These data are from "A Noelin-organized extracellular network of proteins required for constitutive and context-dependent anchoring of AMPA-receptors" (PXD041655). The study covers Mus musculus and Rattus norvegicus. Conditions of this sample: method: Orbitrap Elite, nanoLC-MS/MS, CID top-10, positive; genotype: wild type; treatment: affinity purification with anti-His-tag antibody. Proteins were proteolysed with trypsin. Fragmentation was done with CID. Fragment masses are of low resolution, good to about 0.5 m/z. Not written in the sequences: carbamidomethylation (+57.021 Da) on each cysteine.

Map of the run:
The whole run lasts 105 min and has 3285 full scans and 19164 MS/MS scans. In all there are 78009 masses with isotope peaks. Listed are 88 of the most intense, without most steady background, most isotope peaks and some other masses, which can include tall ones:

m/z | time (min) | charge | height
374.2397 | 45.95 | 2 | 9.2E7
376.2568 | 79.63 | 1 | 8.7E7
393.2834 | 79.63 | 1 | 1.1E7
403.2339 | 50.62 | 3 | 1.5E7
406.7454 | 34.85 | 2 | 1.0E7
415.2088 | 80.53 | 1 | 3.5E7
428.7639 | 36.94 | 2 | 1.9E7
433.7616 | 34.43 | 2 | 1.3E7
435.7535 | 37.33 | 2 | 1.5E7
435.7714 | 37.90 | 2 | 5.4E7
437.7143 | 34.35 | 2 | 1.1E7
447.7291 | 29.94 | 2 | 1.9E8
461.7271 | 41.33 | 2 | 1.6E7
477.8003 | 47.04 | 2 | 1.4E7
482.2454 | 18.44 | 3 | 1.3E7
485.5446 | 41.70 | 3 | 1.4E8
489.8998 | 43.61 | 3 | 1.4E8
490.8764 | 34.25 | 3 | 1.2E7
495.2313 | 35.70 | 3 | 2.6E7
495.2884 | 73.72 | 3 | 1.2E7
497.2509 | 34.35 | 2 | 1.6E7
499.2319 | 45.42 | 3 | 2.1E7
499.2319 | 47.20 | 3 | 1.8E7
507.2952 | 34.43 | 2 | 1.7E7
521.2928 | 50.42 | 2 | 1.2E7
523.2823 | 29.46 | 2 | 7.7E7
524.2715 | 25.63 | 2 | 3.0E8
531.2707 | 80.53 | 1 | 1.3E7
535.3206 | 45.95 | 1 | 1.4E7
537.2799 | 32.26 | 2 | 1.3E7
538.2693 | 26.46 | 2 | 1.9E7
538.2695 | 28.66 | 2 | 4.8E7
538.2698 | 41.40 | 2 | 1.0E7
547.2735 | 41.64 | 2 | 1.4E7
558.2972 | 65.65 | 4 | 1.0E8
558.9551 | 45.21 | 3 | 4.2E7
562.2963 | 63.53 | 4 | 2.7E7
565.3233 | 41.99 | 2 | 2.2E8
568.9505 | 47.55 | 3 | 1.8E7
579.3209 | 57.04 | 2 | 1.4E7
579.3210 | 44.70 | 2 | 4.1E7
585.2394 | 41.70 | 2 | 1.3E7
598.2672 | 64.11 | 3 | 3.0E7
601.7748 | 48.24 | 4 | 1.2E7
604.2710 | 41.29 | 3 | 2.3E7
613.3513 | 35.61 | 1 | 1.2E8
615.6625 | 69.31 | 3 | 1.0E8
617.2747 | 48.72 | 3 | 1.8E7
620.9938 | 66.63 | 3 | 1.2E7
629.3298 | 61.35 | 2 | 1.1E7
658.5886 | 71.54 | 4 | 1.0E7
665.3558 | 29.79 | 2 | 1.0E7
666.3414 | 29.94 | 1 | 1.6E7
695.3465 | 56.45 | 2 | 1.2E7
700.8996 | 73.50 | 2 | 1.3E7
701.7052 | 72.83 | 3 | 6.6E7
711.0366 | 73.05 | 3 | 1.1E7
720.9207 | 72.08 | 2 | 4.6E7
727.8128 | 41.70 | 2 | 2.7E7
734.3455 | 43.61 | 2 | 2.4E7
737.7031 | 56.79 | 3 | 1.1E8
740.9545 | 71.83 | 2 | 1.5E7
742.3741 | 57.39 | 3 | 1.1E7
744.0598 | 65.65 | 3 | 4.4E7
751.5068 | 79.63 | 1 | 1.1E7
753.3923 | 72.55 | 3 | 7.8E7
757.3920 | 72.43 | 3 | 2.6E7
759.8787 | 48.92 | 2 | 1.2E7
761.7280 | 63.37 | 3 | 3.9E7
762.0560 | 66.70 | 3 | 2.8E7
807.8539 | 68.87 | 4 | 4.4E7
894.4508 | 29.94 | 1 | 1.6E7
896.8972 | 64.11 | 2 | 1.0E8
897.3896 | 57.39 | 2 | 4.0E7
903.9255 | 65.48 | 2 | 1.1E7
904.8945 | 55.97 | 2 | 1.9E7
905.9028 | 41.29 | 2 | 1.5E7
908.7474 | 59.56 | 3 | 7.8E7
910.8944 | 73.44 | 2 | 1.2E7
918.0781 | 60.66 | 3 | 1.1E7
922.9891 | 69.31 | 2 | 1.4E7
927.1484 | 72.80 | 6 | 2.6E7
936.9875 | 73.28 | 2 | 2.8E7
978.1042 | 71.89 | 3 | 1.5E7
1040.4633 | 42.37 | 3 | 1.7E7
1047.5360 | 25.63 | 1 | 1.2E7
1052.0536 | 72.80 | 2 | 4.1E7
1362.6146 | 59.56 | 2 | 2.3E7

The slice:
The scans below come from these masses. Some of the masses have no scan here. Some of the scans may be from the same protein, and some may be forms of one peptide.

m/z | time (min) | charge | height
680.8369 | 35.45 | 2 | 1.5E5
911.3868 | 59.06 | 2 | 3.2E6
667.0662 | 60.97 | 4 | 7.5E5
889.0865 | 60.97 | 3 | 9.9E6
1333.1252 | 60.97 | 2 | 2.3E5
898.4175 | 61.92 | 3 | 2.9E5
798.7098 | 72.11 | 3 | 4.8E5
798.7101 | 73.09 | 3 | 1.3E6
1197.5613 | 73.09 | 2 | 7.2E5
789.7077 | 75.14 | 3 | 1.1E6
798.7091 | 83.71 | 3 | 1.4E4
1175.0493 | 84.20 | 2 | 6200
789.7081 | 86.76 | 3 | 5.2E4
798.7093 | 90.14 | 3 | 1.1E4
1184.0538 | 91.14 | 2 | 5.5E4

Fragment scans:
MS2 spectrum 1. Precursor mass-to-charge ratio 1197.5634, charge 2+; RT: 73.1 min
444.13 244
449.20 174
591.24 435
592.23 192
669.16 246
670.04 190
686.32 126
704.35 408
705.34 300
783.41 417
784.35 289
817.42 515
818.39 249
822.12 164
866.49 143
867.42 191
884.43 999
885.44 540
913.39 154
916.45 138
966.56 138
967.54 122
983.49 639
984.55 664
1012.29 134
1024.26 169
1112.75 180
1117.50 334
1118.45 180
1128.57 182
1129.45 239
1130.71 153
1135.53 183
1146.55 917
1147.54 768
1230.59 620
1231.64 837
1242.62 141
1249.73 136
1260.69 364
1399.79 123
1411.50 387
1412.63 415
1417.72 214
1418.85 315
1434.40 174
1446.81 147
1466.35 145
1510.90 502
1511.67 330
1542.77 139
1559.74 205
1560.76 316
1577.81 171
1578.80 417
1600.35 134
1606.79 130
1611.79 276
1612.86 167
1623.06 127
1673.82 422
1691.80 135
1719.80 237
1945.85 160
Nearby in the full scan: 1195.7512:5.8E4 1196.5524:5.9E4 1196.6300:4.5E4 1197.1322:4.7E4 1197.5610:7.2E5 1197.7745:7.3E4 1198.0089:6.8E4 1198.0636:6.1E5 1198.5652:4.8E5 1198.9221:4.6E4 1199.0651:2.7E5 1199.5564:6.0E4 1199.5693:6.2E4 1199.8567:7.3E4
Explained peaks: y5 449.20, y8 +NGY 783.41, y9 +T 884.43, y10 +V 983.49, y11 +Y 1146.55, y14 +GTL 1417.72, y15 +C 1577.81, b5 444.13, b6 +F 591.24, b7 +I 704.35, b8 +I 817.42, b11 +CGT 1135.53, b15 1611.79, b18 +NGY 1945.85, y9-H2O 866.49, y9-NH3 867.42, y10-NH3 966.56, y11-H2O 1128.57, y11-NH3 1129.45, y12-NH3 1242.62, y14-H2O 1399.79, y15-H2O 1559.74, y15-NH3 1560.76, y16-NH3 1673.82, b7-H2O 686.32, b11-H2O 1117.50, b12-H2O 1230.59, b6 isotope 592.23, b8 isotope 818.39, y9 isotope 885.44, b11-H2O isotope 1118.45, y11 isotope 1147.54, b15 isotope 1612.86
Likeliest peptide: (fo)-SAGEAFIICGTLYVTNGYSGGTK
ID confidence: probable, 85%
Other contenders: anything else, outside chance, 15%

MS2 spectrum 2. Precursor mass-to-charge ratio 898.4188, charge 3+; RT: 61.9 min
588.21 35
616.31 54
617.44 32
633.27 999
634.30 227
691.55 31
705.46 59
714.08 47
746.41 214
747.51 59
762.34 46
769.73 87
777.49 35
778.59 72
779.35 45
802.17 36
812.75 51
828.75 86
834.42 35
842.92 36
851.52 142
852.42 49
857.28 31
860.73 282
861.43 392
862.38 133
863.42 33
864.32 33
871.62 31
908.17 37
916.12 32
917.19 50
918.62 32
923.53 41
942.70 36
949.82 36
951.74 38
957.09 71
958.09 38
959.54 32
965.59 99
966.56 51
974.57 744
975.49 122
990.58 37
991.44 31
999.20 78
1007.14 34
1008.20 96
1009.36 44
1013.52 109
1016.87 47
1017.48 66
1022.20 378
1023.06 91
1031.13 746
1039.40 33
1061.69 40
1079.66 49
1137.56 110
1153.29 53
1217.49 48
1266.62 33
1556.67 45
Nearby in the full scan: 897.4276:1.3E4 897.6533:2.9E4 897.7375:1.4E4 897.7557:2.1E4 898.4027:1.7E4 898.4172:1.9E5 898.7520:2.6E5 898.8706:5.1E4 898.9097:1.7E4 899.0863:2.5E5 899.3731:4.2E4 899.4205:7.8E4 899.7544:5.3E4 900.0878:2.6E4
Explained peaks: y5 633.27, y6 +I 746.41, y7 +D 861.43, y8 +I 974.57, y9 +Y 1137.56, y10 +E 1266.62, y15^2+ 916.12, b6 762.34, b13 1556.67, b14^2+ +Y 860.73, b17^2+ +IDI 1031.13, b18^2+ +P 1079.66, b13-H2O^2+ 769.73, b14-H2O^2+ 851.52, b16-H2O^2+ 965.59, b17-H2O^2+ or y17-NH3^2+ 1022.20, y6 isotope 747.51, y7 isotope 862.38, y8 isotope 975.49
Likeliest peptide: VHYAYQTNAS(fo)TYEYIDIPFQNK
ID confidence: uncertain, 50%
Other contenders: VHYAYQTNAST(fo)YEYIDIPFQNK, outside chance, 30%; anything else, outside chance, 20%
These differ only in where the modification sits.

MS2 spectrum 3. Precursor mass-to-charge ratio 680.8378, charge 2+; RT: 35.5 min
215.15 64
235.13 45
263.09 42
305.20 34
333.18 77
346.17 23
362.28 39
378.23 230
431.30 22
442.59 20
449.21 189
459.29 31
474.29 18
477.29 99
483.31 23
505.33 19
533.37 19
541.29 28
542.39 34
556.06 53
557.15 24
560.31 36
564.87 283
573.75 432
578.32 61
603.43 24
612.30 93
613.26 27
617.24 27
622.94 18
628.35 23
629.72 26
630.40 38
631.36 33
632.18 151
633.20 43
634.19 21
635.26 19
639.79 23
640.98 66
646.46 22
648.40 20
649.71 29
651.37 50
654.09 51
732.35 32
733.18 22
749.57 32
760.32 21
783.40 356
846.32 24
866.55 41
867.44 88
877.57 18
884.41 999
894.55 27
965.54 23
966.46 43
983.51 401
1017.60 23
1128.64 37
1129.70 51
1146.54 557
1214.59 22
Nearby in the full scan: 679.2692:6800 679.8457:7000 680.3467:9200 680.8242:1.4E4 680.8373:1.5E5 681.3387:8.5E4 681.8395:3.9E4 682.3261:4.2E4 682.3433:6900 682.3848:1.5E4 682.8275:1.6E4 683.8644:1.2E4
Relative to scan 1, this peptide measures about 1033.45 Da lighter. Shared peaks include scan 1's y5, y8, y9, y10 and y11. Shifted by that mass: that scan's b15 to 578.32 (b5 here).
Explained peaks: y3 +GTK 305.20, y4 +G 362.28, y5 +S 449.21, y6 +Y 612.30, y8 +NG 783.40, y9 +T 884.41, y10 +V 983.51, y11 +Y 1146.54, y11^2+ 573.75, y12^2+ +L 630.40, b2 +TL 215.15, b3 +Y 378.23, b4 +V 477.29, b5 +T 578.32, b12 1214.59, y5-H2O 431.30, y7-H2O 651.37, y9-NH3 867.44, y10-H2O 965.54, y10-NH3 966.46, y11-H2O 1128.64, y11-H2O^2+ 564.87, b4-H2O 459.29, b5-H2O 560.31, b7-NH3 732.35, b8-H2O 894.55, y6 isotope 613.26
Likeliest peptide: TLYVTNGYSGGTK
ID confidence: secure, 99%
Other contenders: n/a

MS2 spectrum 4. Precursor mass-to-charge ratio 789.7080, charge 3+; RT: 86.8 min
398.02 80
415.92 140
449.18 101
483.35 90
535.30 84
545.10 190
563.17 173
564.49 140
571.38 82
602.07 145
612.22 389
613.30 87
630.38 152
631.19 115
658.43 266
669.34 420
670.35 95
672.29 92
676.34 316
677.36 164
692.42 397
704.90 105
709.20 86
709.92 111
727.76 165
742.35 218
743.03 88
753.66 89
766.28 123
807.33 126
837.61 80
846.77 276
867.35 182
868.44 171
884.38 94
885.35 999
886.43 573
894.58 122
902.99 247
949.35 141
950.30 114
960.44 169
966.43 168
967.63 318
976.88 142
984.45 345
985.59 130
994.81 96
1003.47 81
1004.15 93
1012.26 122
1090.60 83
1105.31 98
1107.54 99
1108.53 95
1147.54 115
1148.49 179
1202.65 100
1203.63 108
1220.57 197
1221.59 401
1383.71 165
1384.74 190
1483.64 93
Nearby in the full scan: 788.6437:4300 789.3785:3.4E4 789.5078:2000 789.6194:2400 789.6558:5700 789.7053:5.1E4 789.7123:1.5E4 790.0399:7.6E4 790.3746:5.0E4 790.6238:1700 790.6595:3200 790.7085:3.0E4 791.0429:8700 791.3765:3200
Explained peaks: y5 449.18, y6 +Y 612.22, y7 +G 669.34, y9 +TN(deam) 885.35, y10 +V 984.45, y11 +Y 1147.54, y14^2+ +GTL 709.92, y17^2+ +IIC 902.99, y19^2+ +AF 1012.26, y21^2+ +GE 1105.31, b6 563.17, b7 +I 676.34, b9 +IC 949.35, b11 +GT 1107.54, b12 +L 1220.57, b13 +Y 1383.71, b13^2+ 692.42, b14^2+ +V 742.35, b18^2+ 960.44, y8-H2O 766.28, y9-H2O 867.35, y10-H2O 966.43, y18-H2O^2+ 967.63, b5-H2O 398.02, y6 isotope 613.30, y7 isotope 670.35, b7 isotope 677.36, y9 isotope 886.43, y10 isotope 985.59
Likeliest peptide: SAGEAFIICGTLYVTN(deam)GYSGGTK
ID confidence: probable, 90%
Other contenders: n/a

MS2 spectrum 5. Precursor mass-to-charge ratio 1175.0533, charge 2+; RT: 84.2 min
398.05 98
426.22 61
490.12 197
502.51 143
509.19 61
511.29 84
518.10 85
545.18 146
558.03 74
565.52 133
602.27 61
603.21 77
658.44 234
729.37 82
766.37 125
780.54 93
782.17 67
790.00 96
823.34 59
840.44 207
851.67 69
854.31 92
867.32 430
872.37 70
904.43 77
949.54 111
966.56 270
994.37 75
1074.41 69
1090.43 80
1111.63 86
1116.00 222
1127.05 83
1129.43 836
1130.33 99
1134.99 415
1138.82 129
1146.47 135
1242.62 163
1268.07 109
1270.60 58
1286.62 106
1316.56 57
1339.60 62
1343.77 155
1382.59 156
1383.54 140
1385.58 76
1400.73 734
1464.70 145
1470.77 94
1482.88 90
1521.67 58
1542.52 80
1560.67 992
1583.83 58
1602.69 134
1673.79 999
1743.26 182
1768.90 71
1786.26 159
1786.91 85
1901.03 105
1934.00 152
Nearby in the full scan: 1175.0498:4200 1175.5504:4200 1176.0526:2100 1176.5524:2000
Relative to scan 4, the neutral mass is about 18.01 Da lighter. The peaks in common include scan 4's b9. Moved by the same mass: scan 4's y9 to 867.32, y10 to 966.56, y11 to 1129.43.
Explained peaks: y8 766.37, y9 +T 867.32, y10 +V 966.56, y11 +Y 1129.43, y11^2+ 565.52, y12 +L 1242.62, y13 +T 1343.77, y14 +G 1400.73, y15 +C 1560.67, y16 +I 1673.79, y17 +I 1786.91, y18 +F 1934.00, b9 949.54, b14 1482.88, b15 +T 1583.83, b18 +N(-nh3)GY 1901.03, y11-H2O 1111.63, y14-H2O 1382.59, y15-H2O 1542.52, y17-H2O 1768.90, b5-H2O 398.05, b6-H2O 545.18, b7-H2O 658.44, b14-H2O 1464.70, y11 isotope 1130.33
Likeliest peptide: SAGEAFIICGTLYVTN(-nh3)GYSGGTK
ID confidence: favoured, 70%
Other contenders: anything else, outside chance, 30%

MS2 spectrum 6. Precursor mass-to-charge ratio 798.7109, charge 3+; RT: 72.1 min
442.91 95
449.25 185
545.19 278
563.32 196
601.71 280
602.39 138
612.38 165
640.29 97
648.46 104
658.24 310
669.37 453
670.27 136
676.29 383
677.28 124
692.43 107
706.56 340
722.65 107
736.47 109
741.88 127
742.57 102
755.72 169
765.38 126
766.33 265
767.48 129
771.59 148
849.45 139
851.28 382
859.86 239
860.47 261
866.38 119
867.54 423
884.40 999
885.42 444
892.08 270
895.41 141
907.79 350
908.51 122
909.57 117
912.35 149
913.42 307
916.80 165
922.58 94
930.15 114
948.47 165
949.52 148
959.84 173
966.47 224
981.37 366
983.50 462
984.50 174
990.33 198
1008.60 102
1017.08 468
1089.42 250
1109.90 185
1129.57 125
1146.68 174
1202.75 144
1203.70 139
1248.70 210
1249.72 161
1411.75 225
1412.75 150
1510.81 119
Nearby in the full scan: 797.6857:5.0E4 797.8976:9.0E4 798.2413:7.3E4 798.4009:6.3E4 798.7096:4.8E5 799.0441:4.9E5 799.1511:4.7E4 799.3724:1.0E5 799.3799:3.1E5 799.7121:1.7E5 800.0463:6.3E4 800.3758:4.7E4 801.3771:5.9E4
Explained peaks: y5 449.25, y6 +Y 612.38, y7 +G 669.37, y9 +TN 884.40, y9^2+ 442.91, y10 +V 983.50, y11 +Y 1146.68, y16^2+ 859.86, y17^2+ +I 916.80, y18^2+ +F 990.33, b6 563.32, b7 +I 676.29, b12 1248.70, b13 +Y 1411.75, b13^2+ 706.56, b14 +V 1510.81, b17^2+ +TNG 892.08, b19^2+ +YS 1017.08, y8-H2O 765.38, y8-NH3 766.33, y10-NH3 966.47, y11-NH3 1129.57, b6-H2O 545.19, y7 isotope 670.27, b7 isotope 677.28, y8-NH3 isotope 767.48, y9 isotope 885.42, y10 isotope 984.50, b12 isotope 1249.72, b13 isotope 1412.75
Likeliest peptide: SAGEAFIICGT(fo)LYVTNGYSGGTK
ID confidence: outside chance, 35%
Other contenders: anything else, favoured, 65%

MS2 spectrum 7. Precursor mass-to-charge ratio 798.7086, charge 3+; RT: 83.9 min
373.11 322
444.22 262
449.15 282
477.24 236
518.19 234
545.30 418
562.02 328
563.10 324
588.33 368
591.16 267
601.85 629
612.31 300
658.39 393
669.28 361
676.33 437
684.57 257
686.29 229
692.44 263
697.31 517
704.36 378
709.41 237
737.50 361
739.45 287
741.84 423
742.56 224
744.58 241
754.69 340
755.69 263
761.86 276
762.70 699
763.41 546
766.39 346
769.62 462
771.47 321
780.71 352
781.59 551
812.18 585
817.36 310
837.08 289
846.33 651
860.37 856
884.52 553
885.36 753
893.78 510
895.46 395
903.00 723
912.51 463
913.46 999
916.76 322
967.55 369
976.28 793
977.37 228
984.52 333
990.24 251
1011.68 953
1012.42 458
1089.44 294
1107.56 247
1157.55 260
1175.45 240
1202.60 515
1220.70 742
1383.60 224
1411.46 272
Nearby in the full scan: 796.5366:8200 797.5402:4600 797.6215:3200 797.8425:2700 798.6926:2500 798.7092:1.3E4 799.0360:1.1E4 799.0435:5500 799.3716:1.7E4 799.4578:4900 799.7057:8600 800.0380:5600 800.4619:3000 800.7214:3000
Relative to scan 4, the neutral mass is about 27.00 Da heavier. The peaks in common include that scan's b7, b11, b12, b13, b13^2+, y5, y6 and y7. Shifted by that mass, divided by the ion's charge: that scan's y9 to 912.51, y10 to 1011.68, y17^2+ to 916.76.
Explained peaks: y5 449.15, y6 +Y 612.31, y7 +G 669.28, y9 +T(fo)N 912.51, y10 +V 1011.68, y16^2+ 860.37, y17^2+ +I 916.76, y18^2+ +F 990.24, b7 676.33, b11 1107.56, b12 +L 1220.70, b13 +Y 1383.60, b13^2+ 692.44, b14^2+ +V 741.84, y11-NH3 1157.55, b11-H2O^2+ or b6-H2O 545.30
Likeliest peptide: SAGEAFIICGTLYVT(fo)NGYSGGTK
ID confidence: favoured, 75%
Other contenders: SAGEAFIICGTLYVTNGYS(fo)GGTK, outside chance, 5%; SAGEAFIICGTLYVTNGYSGGT(fo)K, outside chance, 5%; anything else, outside chance, 15%
These differ only in where the modification sits.

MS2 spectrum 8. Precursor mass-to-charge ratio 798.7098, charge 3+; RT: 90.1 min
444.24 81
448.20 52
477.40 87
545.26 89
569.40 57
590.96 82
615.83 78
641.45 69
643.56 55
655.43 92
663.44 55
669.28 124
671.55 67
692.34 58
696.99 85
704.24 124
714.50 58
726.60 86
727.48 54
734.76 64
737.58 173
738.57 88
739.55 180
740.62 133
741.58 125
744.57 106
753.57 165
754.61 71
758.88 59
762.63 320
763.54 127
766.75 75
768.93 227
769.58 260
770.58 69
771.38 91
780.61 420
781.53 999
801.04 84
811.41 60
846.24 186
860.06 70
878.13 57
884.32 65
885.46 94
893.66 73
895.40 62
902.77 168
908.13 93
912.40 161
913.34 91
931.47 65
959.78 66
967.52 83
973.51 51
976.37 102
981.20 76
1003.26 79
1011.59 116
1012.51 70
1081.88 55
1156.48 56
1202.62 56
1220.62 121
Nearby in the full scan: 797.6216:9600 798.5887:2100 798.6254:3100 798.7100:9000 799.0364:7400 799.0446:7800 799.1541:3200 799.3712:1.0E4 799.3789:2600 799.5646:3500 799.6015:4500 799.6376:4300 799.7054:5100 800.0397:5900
Explained peaks: -
Likeliest peptide: unknown

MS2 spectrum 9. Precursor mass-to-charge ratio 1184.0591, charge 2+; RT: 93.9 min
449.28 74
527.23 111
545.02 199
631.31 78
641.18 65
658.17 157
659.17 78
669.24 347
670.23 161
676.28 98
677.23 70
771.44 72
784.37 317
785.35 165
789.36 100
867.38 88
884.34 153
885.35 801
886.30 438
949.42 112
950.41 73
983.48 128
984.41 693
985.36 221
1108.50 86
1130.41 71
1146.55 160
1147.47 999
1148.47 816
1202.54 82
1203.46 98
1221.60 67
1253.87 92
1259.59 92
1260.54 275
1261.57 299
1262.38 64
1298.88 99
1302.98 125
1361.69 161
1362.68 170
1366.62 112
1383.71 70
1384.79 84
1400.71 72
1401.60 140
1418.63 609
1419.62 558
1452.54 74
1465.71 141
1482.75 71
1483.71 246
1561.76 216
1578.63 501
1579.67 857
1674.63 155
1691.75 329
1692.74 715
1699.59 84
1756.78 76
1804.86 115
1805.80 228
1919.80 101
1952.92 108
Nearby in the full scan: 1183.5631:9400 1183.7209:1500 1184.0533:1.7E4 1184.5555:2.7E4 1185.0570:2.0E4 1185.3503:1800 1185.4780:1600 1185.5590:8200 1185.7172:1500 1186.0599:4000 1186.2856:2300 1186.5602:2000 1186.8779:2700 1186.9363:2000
The same neutral mass as scan 4, in a different charge state, but 7 min later. The peaks in common include that scan's b7, b9, b13, y5, y7, y9, y10 and y11.
Explained peaks: y5 449.28, y7 +GY 669.24, y8 +N(deam) 784.37, y9 +T 885.35, y10 +V 984.41, y11 +Y 1147.47, y12 +L 1260.54, y13 +T 1361.69, y14 +G 1418.63, y15 +C 1578.63, y16 +I 1691.75, y17 +I 1804.86, b7 676.28, b8 +I 789.36, b9 +C 949.42, b13 1383.71, b14 +V 1482.75, y9-H2O 867.38, y11-NH3 1130.41, y14-H2O 1400.71, y14-NH3 1401.60, y16-NH3 1674.63, b7-H2O 658.17, b8-H2O 771.44, b12-H2O 1202.54, b7-H2O isotope 659.17, y7 isotope 670.23, y8 isotope 785.35, y9 isotope 886.30, b9 isotope 950.41, y10 isotope 985.36, y11 isotope 1148.47, y13 isotope 1362.68, y14 isotope 1419.62
Likeliest peptide: SAGEAFIICGTLYVTN(deam)GYSGGTK
ID confidence: probable, 95%
Other contenders: n/a

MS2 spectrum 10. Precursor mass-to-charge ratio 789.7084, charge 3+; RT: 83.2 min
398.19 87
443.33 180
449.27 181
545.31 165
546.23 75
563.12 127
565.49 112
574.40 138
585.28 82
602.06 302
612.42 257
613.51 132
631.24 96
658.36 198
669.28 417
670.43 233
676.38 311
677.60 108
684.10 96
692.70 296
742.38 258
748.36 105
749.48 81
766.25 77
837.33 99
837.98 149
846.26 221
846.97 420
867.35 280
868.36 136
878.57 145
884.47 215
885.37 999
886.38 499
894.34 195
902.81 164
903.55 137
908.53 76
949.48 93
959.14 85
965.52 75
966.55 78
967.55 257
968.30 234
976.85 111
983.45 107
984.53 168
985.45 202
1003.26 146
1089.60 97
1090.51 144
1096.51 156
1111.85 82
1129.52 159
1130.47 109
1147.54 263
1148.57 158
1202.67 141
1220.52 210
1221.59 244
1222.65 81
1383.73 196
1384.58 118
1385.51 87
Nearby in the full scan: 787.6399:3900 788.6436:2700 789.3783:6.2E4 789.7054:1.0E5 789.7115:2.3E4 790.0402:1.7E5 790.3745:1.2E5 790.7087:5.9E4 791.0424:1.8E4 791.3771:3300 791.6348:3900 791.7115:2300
Same neutral mass as scan 9, in a different charge state, but 11 min earlier. Shared peaks include scan 9's b7, b9, b13, y5, y7, y9, y10 and y11.
Explained peaks: y5 449.27, y6 +Y 612.42, y7 +G 669.28, y9 +TN(deam) 885.37, y9^2+ 443.33, y10 +V 984.53, y11 +Y 1147.54, y11^2+ 574.40, y18^2+ 976.85, b7 676.38, b9 +IC 949.48, b13 1383.73, b13^2+ 692.70, b17^2+ 878.57, y8-H2O 766.25, y10-H2O 966.55, b5-H2O 398.19, b7-H2O 658.36, b12-H2O 1202.67, b12-H2O^2+ 602.06, b6-H2O or b11-H2O^2+ 545.31, y18-H2O^2+ or y10-NH3 967.55, y6 isotope 613.51, y7 isotope 670.43, y9 isotope 886.38, y11 isotope 1148.57, b13 isotope 1384.58
Likeliest peptide: SAGEAFIICGTLYVTN(deam)GYSGGTK
ID confidence: probable, 90%
Other contenders: n/a

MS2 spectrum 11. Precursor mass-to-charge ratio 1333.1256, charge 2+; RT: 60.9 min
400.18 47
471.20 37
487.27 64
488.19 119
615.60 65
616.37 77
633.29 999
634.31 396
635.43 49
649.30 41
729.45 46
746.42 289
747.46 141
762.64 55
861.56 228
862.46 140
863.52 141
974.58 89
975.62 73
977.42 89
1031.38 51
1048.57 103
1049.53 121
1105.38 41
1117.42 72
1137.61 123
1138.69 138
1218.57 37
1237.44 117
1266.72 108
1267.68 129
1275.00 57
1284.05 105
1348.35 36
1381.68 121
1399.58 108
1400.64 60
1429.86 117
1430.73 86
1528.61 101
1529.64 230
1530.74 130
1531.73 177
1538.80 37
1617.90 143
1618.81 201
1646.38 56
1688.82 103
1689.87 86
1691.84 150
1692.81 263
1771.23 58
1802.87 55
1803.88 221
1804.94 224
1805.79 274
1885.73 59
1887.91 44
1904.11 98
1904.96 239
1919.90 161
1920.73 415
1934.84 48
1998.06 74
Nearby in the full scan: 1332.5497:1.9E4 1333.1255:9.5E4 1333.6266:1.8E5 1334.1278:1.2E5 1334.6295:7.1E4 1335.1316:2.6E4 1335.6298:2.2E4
Explained peaks: y5 633.29, y6 +I 746.42, y7 +D 861.56, y8 +I 974.58, y9 +Y 1137.61, y10 +E 1266.72, y11 +Y 1429.86, y13 +ST 1617.90, y14 +A 1688.82, y15 +N 1802.87, y16 +T 1904.11, y21^2+ 1284.05, b3 +VHY 400.18, b4 +A 471.20, b6 +YQ 762.64, b7 +T 863.52, b8 +N 977.42, b9 +A 1048.57, b12 +STY 1399.58, b13 +E 1528.61, b14 +Y 1691.84, b16 +ID 1919.90, y6-NH3 729.45, b9-NH3 1031.38, b10-H2O 1117.42, b11-H2O 1218.57, b12-H2O 1381.68, y6 isotope 747.46, y7 isotope 862.46, b12 isotope 1400.64, y11 isotope 1430.73, y14 isotope 1689.87
Likeliest peptide: VHYAYQTNASTYEYIDIPFQNK
ID confidence: secure, 99%
Other contenders: n/a

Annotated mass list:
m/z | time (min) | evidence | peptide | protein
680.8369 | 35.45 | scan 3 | TLYVTNGYSGGTK | Olfm1
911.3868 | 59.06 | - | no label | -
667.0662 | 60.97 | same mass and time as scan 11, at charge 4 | VHYAYQTNASTYEYIDIPFQNK | Olfm1
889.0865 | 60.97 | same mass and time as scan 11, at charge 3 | VHYAYQTNASTYEYIDIPFQNK | Olfm1
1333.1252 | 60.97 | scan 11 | VHYAYQTNASTYEYIDIPFQNK | Olfm1
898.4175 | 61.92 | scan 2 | VHYAYQTNAS(fo)TYEYIDIPFQNK (site uncertain) | Olfm1
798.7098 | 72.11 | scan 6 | SAGEAFIICGT(fo)LYVTNGYSGGTK (only a guess) | Olfm1, if the peptide is right
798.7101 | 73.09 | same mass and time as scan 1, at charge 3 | (fo)-SAGEAFIICGTLYVTNGYSGGTK | Olfm1
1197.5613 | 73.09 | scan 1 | (fo)-SAGEAFIICGTLYVTNGYSGGTK | Olfm1
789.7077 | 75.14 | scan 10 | SAGEAFIICGTLYVTN(deam)GYSGGTK | Olfm1
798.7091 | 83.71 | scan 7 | SAGEAFIICGTLYVT(fo)NGYSGGTK (site uncertain) | Olfm1
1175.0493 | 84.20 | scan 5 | SAGEAFIICGTLYVTN(-nh3)GYSGGTK (uncertain) | Olfm1, if the peptide is right
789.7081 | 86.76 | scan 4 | SAGEAFIICGTLYVTN(deam)GYSGGTK | Olfm1
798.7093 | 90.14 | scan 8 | no label | -
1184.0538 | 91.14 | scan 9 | SAGEAFIICGTLYVTN(deam)GYSGGTK | Olfm1

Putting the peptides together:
- Scans 1, 2, 3, 4, 7, 9, 10 and 11: 3 peptides of Noelin (Olfm1, O88998). These scans cover residues 401-445 of its 485 residues. Scans 5 and 6 may belong here too.